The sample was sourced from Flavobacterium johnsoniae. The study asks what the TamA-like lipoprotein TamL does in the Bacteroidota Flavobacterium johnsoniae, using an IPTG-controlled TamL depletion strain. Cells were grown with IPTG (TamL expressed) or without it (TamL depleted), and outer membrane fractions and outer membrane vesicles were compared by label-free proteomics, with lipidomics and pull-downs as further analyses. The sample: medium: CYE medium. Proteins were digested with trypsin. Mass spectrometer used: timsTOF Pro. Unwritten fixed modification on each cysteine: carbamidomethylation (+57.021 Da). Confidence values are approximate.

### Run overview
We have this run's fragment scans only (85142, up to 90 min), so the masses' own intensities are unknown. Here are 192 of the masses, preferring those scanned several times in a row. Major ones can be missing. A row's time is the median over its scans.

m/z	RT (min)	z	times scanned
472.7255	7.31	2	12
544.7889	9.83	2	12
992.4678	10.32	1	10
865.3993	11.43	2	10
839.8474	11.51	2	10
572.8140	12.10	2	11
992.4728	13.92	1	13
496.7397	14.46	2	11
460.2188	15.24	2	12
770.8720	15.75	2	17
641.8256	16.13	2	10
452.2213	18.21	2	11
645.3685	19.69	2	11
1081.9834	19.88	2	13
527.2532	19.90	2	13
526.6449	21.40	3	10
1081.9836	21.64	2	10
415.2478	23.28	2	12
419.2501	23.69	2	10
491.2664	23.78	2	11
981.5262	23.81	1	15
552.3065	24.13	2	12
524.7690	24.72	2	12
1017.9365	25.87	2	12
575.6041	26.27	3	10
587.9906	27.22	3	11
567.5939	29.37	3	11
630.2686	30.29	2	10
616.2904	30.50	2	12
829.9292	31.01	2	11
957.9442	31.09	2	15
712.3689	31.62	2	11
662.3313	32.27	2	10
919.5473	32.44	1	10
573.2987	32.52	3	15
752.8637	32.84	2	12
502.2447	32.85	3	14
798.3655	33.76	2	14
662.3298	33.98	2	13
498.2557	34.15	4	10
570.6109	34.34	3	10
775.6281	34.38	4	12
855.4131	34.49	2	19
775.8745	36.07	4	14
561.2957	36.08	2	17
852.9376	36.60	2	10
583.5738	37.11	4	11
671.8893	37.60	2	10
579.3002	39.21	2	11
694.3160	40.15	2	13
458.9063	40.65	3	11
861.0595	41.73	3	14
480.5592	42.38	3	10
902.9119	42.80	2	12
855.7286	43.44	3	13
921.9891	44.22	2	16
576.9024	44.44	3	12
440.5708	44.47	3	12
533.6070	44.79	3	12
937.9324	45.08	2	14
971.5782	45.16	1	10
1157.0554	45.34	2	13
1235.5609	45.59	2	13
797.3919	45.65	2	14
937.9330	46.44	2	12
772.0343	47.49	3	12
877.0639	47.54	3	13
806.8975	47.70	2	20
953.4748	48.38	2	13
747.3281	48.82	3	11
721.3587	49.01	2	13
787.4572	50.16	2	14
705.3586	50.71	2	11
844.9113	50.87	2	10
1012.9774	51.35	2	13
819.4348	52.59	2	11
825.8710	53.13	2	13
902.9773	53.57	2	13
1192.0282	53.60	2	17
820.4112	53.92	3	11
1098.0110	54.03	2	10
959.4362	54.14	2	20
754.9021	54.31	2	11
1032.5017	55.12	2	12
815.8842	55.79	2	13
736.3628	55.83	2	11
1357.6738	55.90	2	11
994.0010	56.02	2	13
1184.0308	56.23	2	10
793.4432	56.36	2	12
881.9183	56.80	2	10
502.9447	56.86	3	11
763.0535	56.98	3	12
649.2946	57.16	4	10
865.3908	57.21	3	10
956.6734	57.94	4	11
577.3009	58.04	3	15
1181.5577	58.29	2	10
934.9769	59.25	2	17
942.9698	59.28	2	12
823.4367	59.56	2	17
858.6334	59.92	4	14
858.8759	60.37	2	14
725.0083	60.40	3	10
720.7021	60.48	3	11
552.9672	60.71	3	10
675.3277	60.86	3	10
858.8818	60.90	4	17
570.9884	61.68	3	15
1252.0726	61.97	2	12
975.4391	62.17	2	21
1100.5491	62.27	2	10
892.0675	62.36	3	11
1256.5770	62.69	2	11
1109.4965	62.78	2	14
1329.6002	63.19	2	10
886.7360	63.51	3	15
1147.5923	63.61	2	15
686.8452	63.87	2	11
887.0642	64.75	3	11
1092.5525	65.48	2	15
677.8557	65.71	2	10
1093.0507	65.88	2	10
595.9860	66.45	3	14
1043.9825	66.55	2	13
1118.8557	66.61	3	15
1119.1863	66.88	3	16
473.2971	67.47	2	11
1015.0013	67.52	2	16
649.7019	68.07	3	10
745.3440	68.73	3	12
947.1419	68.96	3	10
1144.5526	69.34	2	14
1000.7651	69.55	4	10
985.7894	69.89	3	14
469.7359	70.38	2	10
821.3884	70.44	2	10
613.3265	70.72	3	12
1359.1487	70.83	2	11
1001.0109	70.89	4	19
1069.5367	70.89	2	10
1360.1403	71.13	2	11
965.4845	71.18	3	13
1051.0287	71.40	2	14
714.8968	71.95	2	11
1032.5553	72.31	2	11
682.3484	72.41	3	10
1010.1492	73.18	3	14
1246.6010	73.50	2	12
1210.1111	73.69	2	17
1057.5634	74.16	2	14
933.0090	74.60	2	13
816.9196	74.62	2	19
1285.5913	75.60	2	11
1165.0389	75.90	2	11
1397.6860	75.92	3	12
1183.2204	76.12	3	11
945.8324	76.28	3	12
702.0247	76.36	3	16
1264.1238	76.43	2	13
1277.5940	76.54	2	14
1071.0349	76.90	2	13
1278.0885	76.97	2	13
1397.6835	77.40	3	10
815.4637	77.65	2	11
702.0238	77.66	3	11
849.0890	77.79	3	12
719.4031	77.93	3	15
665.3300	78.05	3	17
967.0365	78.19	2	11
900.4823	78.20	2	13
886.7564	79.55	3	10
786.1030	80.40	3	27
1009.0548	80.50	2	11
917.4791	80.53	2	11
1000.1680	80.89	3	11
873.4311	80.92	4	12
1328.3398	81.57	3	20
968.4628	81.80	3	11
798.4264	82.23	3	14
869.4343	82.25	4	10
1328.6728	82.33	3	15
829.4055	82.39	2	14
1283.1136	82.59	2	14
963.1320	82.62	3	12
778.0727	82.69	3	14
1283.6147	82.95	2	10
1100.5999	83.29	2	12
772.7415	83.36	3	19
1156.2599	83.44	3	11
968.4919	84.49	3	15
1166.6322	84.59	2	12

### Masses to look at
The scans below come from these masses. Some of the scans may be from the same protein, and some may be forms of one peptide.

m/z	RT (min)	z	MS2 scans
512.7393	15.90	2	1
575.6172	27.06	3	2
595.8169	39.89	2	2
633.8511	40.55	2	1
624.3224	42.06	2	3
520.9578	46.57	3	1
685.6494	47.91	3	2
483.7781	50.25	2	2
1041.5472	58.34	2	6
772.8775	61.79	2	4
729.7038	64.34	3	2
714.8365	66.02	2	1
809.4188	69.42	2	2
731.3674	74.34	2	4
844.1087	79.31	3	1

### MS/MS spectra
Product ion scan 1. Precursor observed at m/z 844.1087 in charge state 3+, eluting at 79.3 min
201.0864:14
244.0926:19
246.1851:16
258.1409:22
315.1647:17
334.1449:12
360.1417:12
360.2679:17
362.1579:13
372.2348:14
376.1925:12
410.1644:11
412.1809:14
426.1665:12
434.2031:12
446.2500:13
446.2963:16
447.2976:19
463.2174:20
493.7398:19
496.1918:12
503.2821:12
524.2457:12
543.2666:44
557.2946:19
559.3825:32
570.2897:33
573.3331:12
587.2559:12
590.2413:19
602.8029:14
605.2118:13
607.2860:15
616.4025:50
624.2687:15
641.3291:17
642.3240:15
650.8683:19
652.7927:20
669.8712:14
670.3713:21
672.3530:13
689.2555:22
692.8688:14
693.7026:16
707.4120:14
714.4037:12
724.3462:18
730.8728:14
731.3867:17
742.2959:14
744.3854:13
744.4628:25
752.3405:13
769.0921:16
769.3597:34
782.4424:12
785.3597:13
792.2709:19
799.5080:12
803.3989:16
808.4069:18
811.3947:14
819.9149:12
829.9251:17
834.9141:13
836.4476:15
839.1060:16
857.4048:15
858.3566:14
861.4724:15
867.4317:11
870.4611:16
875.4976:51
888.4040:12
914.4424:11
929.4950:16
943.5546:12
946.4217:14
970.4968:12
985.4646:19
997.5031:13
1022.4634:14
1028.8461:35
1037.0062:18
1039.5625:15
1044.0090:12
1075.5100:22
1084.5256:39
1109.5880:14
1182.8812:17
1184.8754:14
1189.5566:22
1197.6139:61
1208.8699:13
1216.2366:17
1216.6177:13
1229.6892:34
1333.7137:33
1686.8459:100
Fragment assignments: {"246.1851": "y2 +VK", "446.2963": "y4 +SI", "559.3825": "y5 +I", "616.4025": "y6 +G", "744.4628": "y7 +Q", "875.4976": "y8 +M", "1333.7137": "y12", "570.2897": "b5", "641.3291": "b6 +A", "857.4048": "b8 +ES", "985.4646": "b9 +Q", "1084.5256": "b10 +V", "1197.6139": "b11 +I", "1216.6177": "y11-H2O", "315.1647": "a3", "360.1417": "int(EET)"}
Ranking:
- VQDQVAESQVIVEETMQGISIVK, probability 0.99
From: ABC transporter, permease/ATP-binding protein (SAMN05444388_11538, A0A1M6TKT4)

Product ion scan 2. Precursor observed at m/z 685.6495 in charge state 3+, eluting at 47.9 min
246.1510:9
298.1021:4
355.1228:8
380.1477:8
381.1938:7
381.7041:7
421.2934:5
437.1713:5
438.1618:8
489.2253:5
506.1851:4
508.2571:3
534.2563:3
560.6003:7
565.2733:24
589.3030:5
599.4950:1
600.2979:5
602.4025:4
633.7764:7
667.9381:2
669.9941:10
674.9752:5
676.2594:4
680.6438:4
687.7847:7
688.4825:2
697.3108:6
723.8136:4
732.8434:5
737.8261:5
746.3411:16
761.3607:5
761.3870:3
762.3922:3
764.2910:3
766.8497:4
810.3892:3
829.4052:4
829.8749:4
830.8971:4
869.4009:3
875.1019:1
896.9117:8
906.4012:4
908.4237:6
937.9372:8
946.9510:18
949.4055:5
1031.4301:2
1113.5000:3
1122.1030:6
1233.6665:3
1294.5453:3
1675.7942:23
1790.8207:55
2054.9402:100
Fragment assignments: {"508.2571": "y4", "565.2733": "y5 +G", "761.3870": "y7 +PV", "381.1938": "y7 2+", "761.3607": "y13 2+", "1675.7942": "y15 +GP", "1790.8207": "y16 +D", "380.1477": "b3 +YTD", "437.1713": "b4 +G", "1294.5453": "b11", "829.4052": "y15-H2O 2+", "829.8749": "y15-NH3 2+", "937.9372": "y17-NH3 2+", "687.7847": "b12-NH3 2+", "2054.9402": "p"}
Ranking:
- YTDGPNDFNRNPVGFDAR, probability 0.90
From: RagB/SusD domain protein (Fjoh_0666, A5FM74)

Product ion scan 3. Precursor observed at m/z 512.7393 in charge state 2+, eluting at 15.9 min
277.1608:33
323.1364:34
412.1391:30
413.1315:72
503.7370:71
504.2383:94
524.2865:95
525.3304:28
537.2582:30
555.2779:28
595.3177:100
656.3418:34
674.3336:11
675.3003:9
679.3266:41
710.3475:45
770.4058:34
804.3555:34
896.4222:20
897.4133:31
Fragment assignments: {"524.2865": "y4", "595.3177": "y5 +A", "710.3475": "y6 +D", "896.4222": "y8 +GE", "412.1391": "b4-H2O", "413.1315": "b4-NH3", "503.7370": "p-H2O 2+"}
Ranking:
- QGEDAFTTR, probability 0.99
From: RagB/SusD domain protein (Fjoh_0666, A5FM74)

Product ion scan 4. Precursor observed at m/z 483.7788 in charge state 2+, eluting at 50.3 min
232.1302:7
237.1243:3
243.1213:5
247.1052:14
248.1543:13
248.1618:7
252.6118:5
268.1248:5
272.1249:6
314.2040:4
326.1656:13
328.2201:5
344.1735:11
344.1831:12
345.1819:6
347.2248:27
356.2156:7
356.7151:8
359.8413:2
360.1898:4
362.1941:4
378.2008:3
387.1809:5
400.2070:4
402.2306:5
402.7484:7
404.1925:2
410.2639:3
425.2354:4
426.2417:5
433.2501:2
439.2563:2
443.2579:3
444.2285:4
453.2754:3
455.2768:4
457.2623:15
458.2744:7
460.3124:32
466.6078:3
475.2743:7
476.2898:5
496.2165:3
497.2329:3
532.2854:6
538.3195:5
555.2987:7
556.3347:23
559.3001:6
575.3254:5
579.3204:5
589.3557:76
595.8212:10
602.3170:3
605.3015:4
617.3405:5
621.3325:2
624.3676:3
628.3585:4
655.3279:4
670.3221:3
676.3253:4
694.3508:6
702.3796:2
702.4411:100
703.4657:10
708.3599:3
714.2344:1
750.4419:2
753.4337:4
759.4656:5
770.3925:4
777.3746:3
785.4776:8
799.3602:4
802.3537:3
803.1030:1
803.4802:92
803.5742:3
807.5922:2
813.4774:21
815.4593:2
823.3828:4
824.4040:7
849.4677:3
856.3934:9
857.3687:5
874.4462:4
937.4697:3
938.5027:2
Fragment assignments: {"248.1618": "y2 +TK", "347.2248": "y3 +V", "460.3124": "y4 +I", "589.3557": "y5 +E", "702.4411": "y6 +L", "803.4802": "y7 +T", "378.2008": "b3 +YTL", "785.4776": "y7-H2O", "247.1052": "b2-H2O", "360.1898": "b3-H2O", "602.3170": "b5-H2O", "237.1243": "a2", "475.2743": "p-NH3 2+", "344.1831": "int(TLE)", "356.2156": "int(LEI)", "457.2623": "int(TLEI)"}
Ranking:
- YTLEIVTK, probability 0.99
From: Hypothetical lipoprotein (Fjoh_1435, A5FK08)

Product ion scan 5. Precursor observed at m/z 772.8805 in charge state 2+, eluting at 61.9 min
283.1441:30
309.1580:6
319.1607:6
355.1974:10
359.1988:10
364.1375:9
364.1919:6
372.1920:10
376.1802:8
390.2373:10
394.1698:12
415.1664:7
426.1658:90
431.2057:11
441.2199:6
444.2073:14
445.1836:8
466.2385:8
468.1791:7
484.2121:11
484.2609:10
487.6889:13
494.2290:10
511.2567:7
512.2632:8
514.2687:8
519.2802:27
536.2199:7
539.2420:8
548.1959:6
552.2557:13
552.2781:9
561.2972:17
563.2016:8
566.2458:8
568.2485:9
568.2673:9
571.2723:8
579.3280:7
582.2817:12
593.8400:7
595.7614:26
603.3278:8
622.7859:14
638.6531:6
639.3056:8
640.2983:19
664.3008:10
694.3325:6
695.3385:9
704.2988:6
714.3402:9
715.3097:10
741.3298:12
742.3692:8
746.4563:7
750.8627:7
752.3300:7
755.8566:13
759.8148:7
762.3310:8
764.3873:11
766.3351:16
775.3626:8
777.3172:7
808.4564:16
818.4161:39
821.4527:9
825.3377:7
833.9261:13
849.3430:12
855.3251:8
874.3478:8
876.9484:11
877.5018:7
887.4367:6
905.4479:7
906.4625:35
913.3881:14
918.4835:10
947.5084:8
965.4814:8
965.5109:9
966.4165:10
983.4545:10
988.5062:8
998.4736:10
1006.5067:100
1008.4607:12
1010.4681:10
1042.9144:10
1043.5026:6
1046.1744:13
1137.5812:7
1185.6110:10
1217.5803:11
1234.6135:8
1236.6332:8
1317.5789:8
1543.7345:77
Fragment assignments: {"319.1607": "y3 +DGK", "519.2802": "y5 +TV", "818.4161": "y8 +GEI", "905.4479": "y9 +S", "1006.5067": "y10 +T", "1234.6135": "y12 +DI", "426.1658": "b3 +FYD", "539.2420": "b4 +I", "640.2983": "b5 +T", "913.3881": "b8 +SGE", "887.4367": "y9-H2O", "988.5062": "y10-H2O", "1217.5803": "y12-NH3", "766.3351": "b7-H2O", "1008.4607": "b9-H2O", "283.1441": "a2", "511.2567": "a4"}
Ranking:
- FYDITSGEITVDGK, probability 0.99
From: ABC transporter, permease/ATP-binding protein (SAMN05444388_11538, A0A1M6TKT4)

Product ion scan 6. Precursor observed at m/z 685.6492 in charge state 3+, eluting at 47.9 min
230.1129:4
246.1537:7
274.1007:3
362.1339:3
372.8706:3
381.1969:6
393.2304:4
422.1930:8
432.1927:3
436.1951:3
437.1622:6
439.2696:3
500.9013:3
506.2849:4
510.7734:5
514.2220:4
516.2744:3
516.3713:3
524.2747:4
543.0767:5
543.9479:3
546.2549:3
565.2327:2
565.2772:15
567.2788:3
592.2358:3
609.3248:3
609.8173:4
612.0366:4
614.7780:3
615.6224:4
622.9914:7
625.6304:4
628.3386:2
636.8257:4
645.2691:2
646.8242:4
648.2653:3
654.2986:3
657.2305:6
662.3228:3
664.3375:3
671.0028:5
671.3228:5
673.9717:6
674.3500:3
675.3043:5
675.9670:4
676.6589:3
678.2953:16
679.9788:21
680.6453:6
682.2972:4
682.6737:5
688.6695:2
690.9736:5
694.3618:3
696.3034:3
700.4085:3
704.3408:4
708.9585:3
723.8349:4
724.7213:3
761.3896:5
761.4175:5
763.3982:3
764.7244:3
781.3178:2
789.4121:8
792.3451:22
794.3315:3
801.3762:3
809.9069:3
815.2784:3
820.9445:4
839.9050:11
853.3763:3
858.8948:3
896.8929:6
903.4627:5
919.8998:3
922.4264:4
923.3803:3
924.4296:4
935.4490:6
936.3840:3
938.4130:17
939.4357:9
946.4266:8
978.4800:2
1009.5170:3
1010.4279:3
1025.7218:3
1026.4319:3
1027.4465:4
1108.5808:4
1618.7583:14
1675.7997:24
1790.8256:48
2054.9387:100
Same precursor as scan 2 and at about the same time. The peaks in common include scan 2's b4, y5, y7, y7 2+, y15 and y16.
Fragment assignments: {"246.1537": "y2 +AR", "565.2772": "y5 +GFD", "664.3375": "y6 +V", "761.3896": "y7 +P", "381.1969": "y7 2+", "516.2744": "y9 2+ +RN", "646.8242": "y11 2+ +FN", "704.3408": "y12 2+ +D", "1618.7583": "y14 +PN", "1675.7997": "y15 +G", "1790.8256": "y16 +D", "946.4266": "y17 2+ +T", "437.1622": "b4", "648.2653": "b6 +PN", "696.3034": "b12 2+", "801.3762": "y14-NH3 2+", "362.1339": "b3-H2O", "896.8929": "b16-NH3 2+", "679.9788": "p-NH3 3+", "274.1007": "int(TDG)"}
Ranking:
- YTDGPNDFNRNPVGFDAR, probability 0.99
From: RagB/SusD domain protein (Fjoh_0666, A5FM74)

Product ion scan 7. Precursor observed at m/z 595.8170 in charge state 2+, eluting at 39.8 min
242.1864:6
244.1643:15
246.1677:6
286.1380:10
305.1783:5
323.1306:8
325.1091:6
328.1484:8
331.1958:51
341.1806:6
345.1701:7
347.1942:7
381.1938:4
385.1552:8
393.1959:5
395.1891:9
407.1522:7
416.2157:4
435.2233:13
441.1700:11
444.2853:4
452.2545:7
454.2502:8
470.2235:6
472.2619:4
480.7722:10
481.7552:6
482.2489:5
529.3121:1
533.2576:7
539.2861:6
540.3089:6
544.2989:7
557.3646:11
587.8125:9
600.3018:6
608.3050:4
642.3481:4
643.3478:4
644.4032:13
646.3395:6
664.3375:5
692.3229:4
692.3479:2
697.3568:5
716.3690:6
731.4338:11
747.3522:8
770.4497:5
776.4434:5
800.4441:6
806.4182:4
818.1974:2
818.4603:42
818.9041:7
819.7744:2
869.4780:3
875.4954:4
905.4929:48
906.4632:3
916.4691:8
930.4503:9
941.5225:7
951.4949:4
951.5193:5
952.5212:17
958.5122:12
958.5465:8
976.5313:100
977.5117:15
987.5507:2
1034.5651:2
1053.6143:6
Fragment assignments: {"244.1643": "y2 +PK", "331.1958": "y3 +S", "444.2853": "y4 +L", "557.3646": "y5 +I", "644.4032": "y6 +S", "731.4338": "y7 +S", "818.4603": "y8 +S", "905.4929": "y9 +S", "976.5313": "y10 +A", "286.1380": "b3 +DVA", "747.3522": "b8", "800.4441": "y8-H2O", "958.5122": "y10-H2O"}
Ranking:
- DVASSSSILSPK, probability 0.99
From: Hypothetical lipoprotein (Fjoh_1435, A5FK08)

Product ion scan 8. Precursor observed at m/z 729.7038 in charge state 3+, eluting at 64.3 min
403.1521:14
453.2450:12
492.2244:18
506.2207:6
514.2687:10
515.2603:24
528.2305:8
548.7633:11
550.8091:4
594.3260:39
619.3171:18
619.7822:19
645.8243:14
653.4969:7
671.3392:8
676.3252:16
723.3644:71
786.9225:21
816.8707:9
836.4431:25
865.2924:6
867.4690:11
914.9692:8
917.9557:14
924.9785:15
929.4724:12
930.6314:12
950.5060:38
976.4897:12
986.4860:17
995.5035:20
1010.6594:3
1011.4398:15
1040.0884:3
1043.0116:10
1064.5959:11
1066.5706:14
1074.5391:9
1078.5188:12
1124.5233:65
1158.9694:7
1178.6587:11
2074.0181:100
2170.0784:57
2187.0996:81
Fragment assignments: {"594.3260": "y5", "723.3644": "y6 +E", "836.4431": "y7 +L", "950.5060": "y8 +N", "929.4724": "y16 2+", "2074.0181": "y18 +SE", "1011.4398": "b9", "506.2207": "b9 2+", "1124.5233": "b10 +L", "619.3171": "b11 2+ +I", "676.3252": "b12 2+ +N", "2187.0996": "p"}
Ranking:
- ISEEGTHQELINLENGIYK, probability 0.90
From: ABC transporter, permease/ATP-binding protein (SAMN05444388_11538, A0A1M6TKT4)

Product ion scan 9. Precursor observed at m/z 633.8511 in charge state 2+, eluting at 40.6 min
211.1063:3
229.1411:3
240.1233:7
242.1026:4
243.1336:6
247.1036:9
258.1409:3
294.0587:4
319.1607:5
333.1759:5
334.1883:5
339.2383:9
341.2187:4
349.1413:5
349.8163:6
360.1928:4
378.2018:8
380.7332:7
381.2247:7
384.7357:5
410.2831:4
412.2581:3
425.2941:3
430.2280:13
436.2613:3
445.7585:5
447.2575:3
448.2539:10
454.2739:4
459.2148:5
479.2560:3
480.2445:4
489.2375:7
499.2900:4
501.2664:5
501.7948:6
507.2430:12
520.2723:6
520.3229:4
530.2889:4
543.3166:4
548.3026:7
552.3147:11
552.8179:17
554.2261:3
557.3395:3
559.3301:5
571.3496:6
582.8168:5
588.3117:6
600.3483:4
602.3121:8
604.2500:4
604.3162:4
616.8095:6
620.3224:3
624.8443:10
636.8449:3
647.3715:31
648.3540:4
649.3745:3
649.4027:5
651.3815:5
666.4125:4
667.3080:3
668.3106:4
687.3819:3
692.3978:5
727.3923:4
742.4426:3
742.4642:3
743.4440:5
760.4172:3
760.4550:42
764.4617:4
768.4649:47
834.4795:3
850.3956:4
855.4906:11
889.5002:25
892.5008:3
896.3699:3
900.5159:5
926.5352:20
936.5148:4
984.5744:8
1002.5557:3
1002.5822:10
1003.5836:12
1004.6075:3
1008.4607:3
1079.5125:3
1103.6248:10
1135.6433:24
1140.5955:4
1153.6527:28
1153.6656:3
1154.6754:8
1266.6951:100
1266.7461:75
Against scan 4, the neutral mass is about 300.14 Da heavier. Shared peaks include that scan's b3. Shifted by that mass: scan 4's y2 to 548.3026 (y5 here), y3 to 647.3715 (y6 here), y4 to 760.4550 (y7 here), y5 to 889.5002 (y8 here), y6 to 1002.5822 (y9 here).
Fragment assignments: {"319.1607": "y3 +DGK", "447.2575": "y4 +K", "548.3026": "y5 +T", "647.3715": "y6 +V", "760.4550": "y7 +I", "380.7332": "y7 2+", "889.5002": "y8 +E", "1002.5822": "y9 +L", "501.7948": "y9 2+", "1103.6248": "y10 +T", "552.3147": "y10 2+", "378.2018": "b3 +YTL", "507.2430": "b4 +E", "620.3224": "b5 +I", "430.2280": "y4-NH3", "530.2889": "y5-H2O", "742.4426": "y7-H2O", "984.5744": "y9-H2O", "543.3166": "y10-H2O 2+", "360.1928": "b3-H2O", "489.2375": "b4-H2O", "602.3121": "b5-H2O", "624.8443": "p-H2O 2+", "1266.6951": "p", "1003.5836": "y9 iso1"}
Ranking:
- YTLEIVTKDGK, probability 0.99
From: Hypothetical lipoprotein (Fjoh_1435, A5FK08)
Looks chimeric with: INLASPLKPGEK [z=2] - y3 333.1759, b3 341.2187, b4 412.2581, b5 499.2900, y7 768.4649, y8 855.4906, y9 926.5352, y11 1153.6527

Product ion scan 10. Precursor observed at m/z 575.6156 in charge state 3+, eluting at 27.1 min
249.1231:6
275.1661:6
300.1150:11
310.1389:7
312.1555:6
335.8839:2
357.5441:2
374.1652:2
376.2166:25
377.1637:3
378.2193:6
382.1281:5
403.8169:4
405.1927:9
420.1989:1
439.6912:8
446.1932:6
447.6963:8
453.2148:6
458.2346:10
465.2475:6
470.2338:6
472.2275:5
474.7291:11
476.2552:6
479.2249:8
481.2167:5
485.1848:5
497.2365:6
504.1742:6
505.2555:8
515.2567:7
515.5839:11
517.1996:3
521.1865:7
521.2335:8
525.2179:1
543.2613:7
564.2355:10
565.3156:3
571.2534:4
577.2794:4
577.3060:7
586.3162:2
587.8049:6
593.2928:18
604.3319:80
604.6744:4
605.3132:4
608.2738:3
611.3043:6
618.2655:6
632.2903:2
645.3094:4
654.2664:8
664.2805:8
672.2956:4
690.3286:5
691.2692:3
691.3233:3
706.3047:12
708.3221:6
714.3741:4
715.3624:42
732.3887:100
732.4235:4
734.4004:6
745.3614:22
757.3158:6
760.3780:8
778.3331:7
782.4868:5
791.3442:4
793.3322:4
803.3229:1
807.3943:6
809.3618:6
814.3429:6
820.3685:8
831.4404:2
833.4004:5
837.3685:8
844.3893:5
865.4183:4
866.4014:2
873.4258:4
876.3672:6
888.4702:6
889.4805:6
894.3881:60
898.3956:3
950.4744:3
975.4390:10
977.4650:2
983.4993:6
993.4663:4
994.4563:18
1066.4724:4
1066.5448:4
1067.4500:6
Fragment assignments: {"275.1661": "y3 +GAK", "376.2166": "y4 +T", "505.2555": "y5 +E", "604.3319": "y6 +V", "732.3887": "y7 +Q", "831.4404": "y8 +V", "888.4702": "y9 +G", "593.2928": "b5", "708.3221": "b6 +D", "837.3685": "b7 +E", "894.3881": "b8 +G", "447.6963": "b8 2+", "993.4663": "b9 +V", "497.2365": "b9 2+", "586.3162": "y6-H2O", "714.3741": "y7-H2O", "715.3624": "y7-NH3", "760.3780": "y14-NH3 2+", "876.3672": "b8-H2O", "975.4390": "b9-H2O", "521.1865": "int(FEDE)", "889.4805": "y9 iso1"}
Ranking:
- TSKFEDEGVQVETGAK, probability 0.99
From: Hypothetical lipoprotein (Fjoh_1435, A5FK08)

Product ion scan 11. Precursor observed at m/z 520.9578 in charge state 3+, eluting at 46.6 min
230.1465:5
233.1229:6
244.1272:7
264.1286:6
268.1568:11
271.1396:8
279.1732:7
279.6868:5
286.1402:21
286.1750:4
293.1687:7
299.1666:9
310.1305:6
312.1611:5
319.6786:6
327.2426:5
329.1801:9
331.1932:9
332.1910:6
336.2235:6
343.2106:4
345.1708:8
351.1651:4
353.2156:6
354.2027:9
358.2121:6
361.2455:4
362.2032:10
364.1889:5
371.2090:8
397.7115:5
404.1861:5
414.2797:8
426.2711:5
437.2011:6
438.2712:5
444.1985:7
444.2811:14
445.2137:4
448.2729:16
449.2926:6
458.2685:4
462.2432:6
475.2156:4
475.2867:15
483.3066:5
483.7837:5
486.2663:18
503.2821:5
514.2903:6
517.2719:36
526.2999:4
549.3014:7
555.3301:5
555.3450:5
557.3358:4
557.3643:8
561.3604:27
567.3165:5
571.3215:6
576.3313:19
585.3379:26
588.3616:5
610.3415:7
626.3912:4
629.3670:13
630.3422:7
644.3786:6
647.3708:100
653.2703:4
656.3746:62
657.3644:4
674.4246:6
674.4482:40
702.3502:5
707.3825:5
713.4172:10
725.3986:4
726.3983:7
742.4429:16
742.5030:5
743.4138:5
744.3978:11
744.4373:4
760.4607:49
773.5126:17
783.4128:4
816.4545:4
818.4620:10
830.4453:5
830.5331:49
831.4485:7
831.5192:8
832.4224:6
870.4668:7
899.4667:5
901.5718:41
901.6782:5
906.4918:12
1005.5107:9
Compared with scan 7, the neutral mass is about 370.23 Da heavier. Shared peaks include that scan's y3, y4, y5 and y8. Shifted by that mass: that scan's b3 to 656.3746 (b6 here).
Fragment assignments: {"331.1932": "y3 +SPK", "444.2811": "y4 +L", "557.3643": "y5 +I", "818.4620": "y8 +SSS", "486.2663": "b4", "585.3379": "b5 +V", "293.1687": "b5 2+", "656.3746": "b6 +A", "743.4138": "b7 +S", "830.4453": "b8 +S", "426.2711": "y4-H2O", "626.3912": "y6-H2O", "713.4172": "y7-H2O", "567.3165": "b5-H2O", "319.6786": "b6-H2O 2+", "725.3986": "b7-H2O", "899.4667": "b9-H2O", "458.2685": "a4"}
Ranking:
- TLRDVASSSSILSPK, probability 0.99
From: Hypothetical lipoprotein (Fjoh_1435, A5FK08)

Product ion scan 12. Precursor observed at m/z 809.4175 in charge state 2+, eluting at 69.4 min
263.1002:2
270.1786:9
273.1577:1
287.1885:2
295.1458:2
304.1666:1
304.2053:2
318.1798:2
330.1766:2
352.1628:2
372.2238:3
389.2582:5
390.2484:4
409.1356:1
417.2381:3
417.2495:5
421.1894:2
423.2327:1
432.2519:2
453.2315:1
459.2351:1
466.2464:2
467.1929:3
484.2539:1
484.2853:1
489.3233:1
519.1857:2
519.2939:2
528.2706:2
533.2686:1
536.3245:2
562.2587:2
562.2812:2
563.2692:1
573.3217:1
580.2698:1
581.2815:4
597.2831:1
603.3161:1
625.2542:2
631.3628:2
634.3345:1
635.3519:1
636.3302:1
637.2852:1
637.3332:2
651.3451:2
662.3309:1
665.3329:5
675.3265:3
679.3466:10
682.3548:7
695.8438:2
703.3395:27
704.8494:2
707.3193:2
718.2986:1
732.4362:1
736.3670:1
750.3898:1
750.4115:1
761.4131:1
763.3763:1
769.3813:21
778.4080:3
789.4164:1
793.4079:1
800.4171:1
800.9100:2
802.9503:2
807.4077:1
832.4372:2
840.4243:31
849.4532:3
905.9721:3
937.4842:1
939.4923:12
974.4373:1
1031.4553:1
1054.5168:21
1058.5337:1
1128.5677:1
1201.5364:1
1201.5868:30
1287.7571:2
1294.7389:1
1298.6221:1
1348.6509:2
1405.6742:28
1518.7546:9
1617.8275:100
Fragment assignments: {"432.2519": "y3 +EKR", "519.2939": "y4 +S", "682.3548": "y5 +Y", "769.3813": "y6 +S", "840.4243": "y7 +A", "939.4923": "y8 +V", "1054.5168": "y9 +D", "1201.5868": "y10 +F", "1348.6509": "y11 +F", "1405.6742": "y12 +G", "703.3395": "y12 2+", "1518.7546": "y13 +I", "270.1786": "b3 +VIG", "417.2495": "b4 +F", "679.3466": "b6 +FD", "778.4080": "b7 +V", "849.4532": "b8 +A", "665.3329": "y5-NH3", "651.3451": "a6", "800.4171": "p-H2O 2+", "800.9100": "p-NH3 2+", "1617.8275": "p", "263.1002": "int(FD)", "295.1458": "int(FF)", "318.1798": "int(IGF)", "352.1628": "int(GFF)", "467.1929": "int(GFFD)"}
Ranking:
- VIGFFDVASYSEKR, probability 0.99
From: Hypothetical lipoprotein (Fjoh_1435, A5FK08)

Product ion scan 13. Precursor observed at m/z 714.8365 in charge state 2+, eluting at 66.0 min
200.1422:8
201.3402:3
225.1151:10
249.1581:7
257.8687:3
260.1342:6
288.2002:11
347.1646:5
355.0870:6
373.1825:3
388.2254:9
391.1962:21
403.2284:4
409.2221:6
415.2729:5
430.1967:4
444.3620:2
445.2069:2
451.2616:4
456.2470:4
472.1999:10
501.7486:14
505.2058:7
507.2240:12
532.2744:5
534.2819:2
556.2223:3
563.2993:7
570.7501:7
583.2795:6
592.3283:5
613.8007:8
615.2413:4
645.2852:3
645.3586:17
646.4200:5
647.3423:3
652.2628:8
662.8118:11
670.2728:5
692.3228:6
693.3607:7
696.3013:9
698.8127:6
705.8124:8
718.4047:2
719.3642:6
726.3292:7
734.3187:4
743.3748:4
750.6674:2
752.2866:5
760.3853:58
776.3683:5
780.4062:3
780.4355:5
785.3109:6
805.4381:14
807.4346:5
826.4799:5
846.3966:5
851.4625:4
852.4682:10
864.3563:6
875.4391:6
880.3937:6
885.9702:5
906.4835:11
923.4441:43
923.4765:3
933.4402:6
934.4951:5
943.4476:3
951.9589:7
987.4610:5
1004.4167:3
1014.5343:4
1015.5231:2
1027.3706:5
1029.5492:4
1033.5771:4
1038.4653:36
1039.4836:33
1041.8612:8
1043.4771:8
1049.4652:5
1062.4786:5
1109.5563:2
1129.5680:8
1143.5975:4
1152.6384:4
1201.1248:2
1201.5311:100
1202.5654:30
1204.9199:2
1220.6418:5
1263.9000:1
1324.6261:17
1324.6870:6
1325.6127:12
Fragment assignments: {"288.2002": "y2 +LR", "403.2284": "y3 +D", "532.2744": "y4 +E", "645.3586": "y5 +L", "760.3853": "y6 +D", "923.4441": "y7 +Y", "1038.4653": "y8 +D", "1201.5311": "y9 +Y", "391.1962": "b3 +NIY", "373.1825": "b3-H2O", "652.2628": "b5-NH3", "200.1422": "a2"}
Ranking:
- NIYDYDLEDLR, probability 0.99
From: ABC transporter, permease/ATP-binding protein (SAMN05444388_11538, A0A1M6TKT4)

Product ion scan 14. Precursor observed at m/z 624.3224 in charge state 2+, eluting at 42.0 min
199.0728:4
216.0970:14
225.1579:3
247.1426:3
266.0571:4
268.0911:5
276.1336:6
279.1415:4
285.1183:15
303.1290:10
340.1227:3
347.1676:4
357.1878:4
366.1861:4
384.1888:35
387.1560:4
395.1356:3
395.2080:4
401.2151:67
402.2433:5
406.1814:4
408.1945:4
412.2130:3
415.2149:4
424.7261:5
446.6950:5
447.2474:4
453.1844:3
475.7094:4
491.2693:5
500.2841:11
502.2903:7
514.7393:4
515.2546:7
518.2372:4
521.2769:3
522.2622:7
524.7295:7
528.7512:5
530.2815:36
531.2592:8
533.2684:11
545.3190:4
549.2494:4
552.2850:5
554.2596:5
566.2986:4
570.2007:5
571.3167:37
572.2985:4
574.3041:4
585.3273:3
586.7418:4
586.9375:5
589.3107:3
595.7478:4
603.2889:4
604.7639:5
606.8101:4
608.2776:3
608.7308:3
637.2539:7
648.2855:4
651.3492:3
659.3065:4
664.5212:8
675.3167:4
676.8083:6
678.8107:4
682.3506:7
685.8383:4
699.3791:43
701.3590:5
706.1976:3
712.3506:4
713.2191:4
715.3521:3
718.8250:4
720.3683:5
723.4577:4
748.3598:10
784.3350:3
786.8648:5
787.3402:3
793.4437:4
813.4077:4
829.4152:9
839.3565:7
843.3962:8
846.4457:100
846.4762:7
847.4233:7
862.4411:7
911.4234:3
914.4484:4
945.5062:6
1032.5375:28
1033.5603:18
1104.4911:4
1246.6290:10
Fragment assignments: {"401.2151": "y3 +PER", "500.2841": "y4 +V", "571.3167": "y5 +A", "699.3791": "y6 +Q", "846.4457": "y7 +F", "945.5062": "y8 +V", "1032.5375": "y9 +S", "216.0970": "b2 +SQ", "303.1290": "b3 +S", "748.3598": "b7", "847.4233": "b8 +V", "682.3506": "y6-NH3", "415.2149": "y7-NH3 2+", "572.2985": "y10-NH3 2+", "199.0728": "b2-NH3", "285.1183": "b3-H2O", "384.1888": "b4-H2O", "531.2592": "b5-H2O", "659.3065": "b6-H2O", "829.4152": "b8-H2O", "720.3683": "a7", "247.1426": "int(VF)", "276.1336": "int(FQ)", "347.1676": "int(FQA)"}
Ranking:
- SQSVFQAVPER, probability 0.99
From: Hypothetical lipoprotein (Fjoh_1435, A5FK08)

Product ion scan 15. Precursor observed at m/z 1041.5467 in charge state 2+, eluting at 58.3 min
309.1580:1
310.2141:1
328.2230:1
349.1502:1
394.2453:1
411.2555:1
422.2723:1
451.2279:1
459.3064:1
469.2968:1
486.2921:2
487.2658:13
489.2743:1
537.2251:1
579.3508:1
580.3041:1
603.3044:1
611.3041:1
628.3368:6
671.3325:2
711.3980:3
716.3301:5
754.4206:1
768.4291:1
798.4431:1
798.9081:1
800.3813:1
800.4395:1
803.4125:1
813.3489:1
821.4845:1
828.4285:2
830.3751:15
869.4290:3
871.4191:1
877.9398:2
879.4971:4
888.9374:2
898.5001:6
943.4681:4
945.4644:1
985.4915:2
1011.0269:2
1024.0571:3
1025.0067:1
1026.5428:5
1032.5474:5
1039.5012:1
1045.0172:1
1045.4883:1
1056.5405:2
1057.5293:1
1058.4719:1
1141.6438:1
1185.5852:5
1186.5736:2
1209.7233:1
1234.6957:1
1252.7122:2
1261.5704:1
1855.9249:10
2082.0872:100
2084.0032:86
Fragment assignments: {"487.2658": "y4", "716.3301": "y6 +ND", "830.3751": "y7 +N", "943.4681": "y8 +I", "1056.5405": "y9 +L", "1185.5852": "y10 +E", "798.9081": "y14 2+", "877.9398": "y16 2+ +TG", "1855.9249": "y17 +T", "328.2230": "b3 +IIT", "486.2921": "b5 +TG", "711.3980": "b7 +PQ", "798.4431": "b8 +S", "1026.5428": "b10 +VE", "1252.7122": "b12 +LI", "813.3489": "y7-NH3", "1039.5012": "y9-NH3", "869.4290": "y16-NH3 2+", "310.2141": "b3-H2O", "411.2555": "b4-H2O", "879.4971": "b9-H2O", "1234.6957": "b12-H2O", "1032.5474": "p-H2O 2+", "2082.0872": "p"}
Ranking:
- IITTGPQSVELINNDPNTR, probability 0.99
From: Hypothetical lipoprotein (Fjoh_1435, A5FK08)

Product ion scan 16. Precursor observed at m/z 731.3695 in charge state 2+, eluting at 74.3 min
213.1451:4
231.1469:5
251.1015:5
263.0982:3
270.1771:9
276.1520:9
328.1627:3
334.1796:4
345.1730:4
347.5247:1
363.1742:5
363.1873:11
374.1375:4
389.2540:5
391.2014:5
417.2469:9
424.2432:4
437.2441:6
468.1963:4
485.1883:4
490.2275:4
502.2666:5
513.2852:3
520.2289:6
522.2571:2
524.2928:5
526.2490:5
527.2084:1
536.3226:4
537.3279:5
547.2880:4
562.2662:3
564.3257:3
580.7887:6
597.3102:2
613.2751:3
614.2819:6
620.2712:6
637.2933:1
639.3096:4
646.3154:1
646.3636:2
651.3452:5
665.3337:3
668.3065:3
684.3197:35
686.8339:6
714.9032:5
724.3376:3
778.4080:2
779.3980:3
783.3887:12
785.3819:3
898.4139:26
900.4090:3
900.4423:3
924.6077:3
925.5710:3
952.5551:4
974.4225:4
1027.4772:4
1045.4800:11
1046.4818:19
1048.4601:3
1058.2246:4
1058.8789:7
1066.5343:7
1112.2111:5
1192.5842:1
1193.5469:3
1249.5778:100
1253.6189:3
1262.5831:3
Against scan 12, this peptide measures about 156.10 Da lighter. Recurring here: that scan's b3, b4 and b7. Shifted by that mass: that scan's y3 to 276.1520 (y2 here), y5 to 526.2490 (y4 here), y6 to 613.2751 (y5 here), y7 to 684.3197 (y6 here), y8 to 783.3887 (y7 here).
Fragment assignments: {"276.1520": "y2 +EK", "363.1873": "y3 +S", "526.2490": "y4 +Y", "613.2751": "y5 +S", "684.3197": "y6 +A", "783.3887": "y7 +V", "898.4139": "y8 +D", "1045.4800": "y9 +F", "1249.5778": "y11 +GF", "270.1771": "b3 +VIG", "417.2469": "b4 +F", "564.3257": "b5 +F", "778.4080": "b7 +DV", "345.1730": "y3-H2O", "1027.4772": "y9-H2O", "389.2540": "a4", "536.3226": "a5", "251.1015": "int(SY)"}
Ranking:
- VIGFFDVASYSEK, probability 0.99
From: Hypothetical lipoprotein (Fjoh_1435, A5FK08)

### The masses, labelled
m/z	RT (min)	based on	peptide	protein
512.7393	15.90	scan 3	QGEDAFTTR	RagB/SusD domain protein (A5FM74)
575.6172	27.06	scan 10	TSKFEDEGVQVETGAK	Hypothetical lipoprotein (A5FK08)
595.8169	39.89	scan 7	DVASSSSILSPK	Hypothetical lipoprotein (A5FK08)
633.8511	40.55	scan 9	YTLEIVTKDGK	Hypothetical lipoprotein (A5FK08)
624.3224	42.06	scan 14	SQSVFQAVPER	Hypothetical lipoprotein (A5FK08)
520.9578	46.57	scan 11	TLRDVASSSSILSPK	Hypothetical lipoprotein (A5FK08)
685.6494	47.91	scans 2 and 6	YTDGPNDFNRNPVGFDAR	RagB/SusD domain protein (A5FM74)
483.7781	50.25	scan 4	YTLEIVTK	Hypothetical lipoprotein (A5FK08)
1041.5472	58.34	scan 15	IITTGPQSVELINNDPNTR	Hypothetical lipoprotein (A5FK08)
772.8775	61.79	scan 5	FYDITSGEITVDGK	ABC transporter, permease/ATP-binding protein (A0A1M6TKT4)
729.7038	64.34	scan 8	ISEEGTHQELINLENGIYK	ABC transporter, permease/ATP-binding protein (A0A1M6TKT4)
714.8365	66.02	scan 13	NIYDYDLEDLR	ABC transporter, permease/ATP-binding protein (A0A1M6TKT4)
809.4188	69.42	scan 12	VIGFFDVASYSEKR	Hypothetical lipoprotein (A5FK08)
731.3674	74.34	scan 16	VIGFFDVASYSEK	Hypothetical lipoprotein (A5FK08)
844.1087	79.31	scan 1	VQDQVAESQVIVEETMQGISIVK	ABC transporter, permease/ATP-binding protein (A0A1M6TKT4)

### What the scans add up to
- Scans 1, 5, 8 and 13: 4 peptides of ABC transporter, permease/ATP-binding protein (SAMN05444388_11538, A0A1M6TKT4). These scans cover residues 204-226, 403-427 and 566-584 of its 594 residues.
- Scans 2, 3 and 6: 2 peptides of RagB/SusD domain protein (Fjoh_0666, A5FM74). These scans cover residues 250-267 and 496-504 of its 509 residues.
- Scans 4, 7, 9, 10, 11, 12, 14, 15 and 16: 9 peptides of Hypothetical lipoprotein (Fjoh_1435, A5FK08). These scans cover residues 57-72, 94-104, 106-116, 184-202, 263-277 and 296-309 of its 391 residues.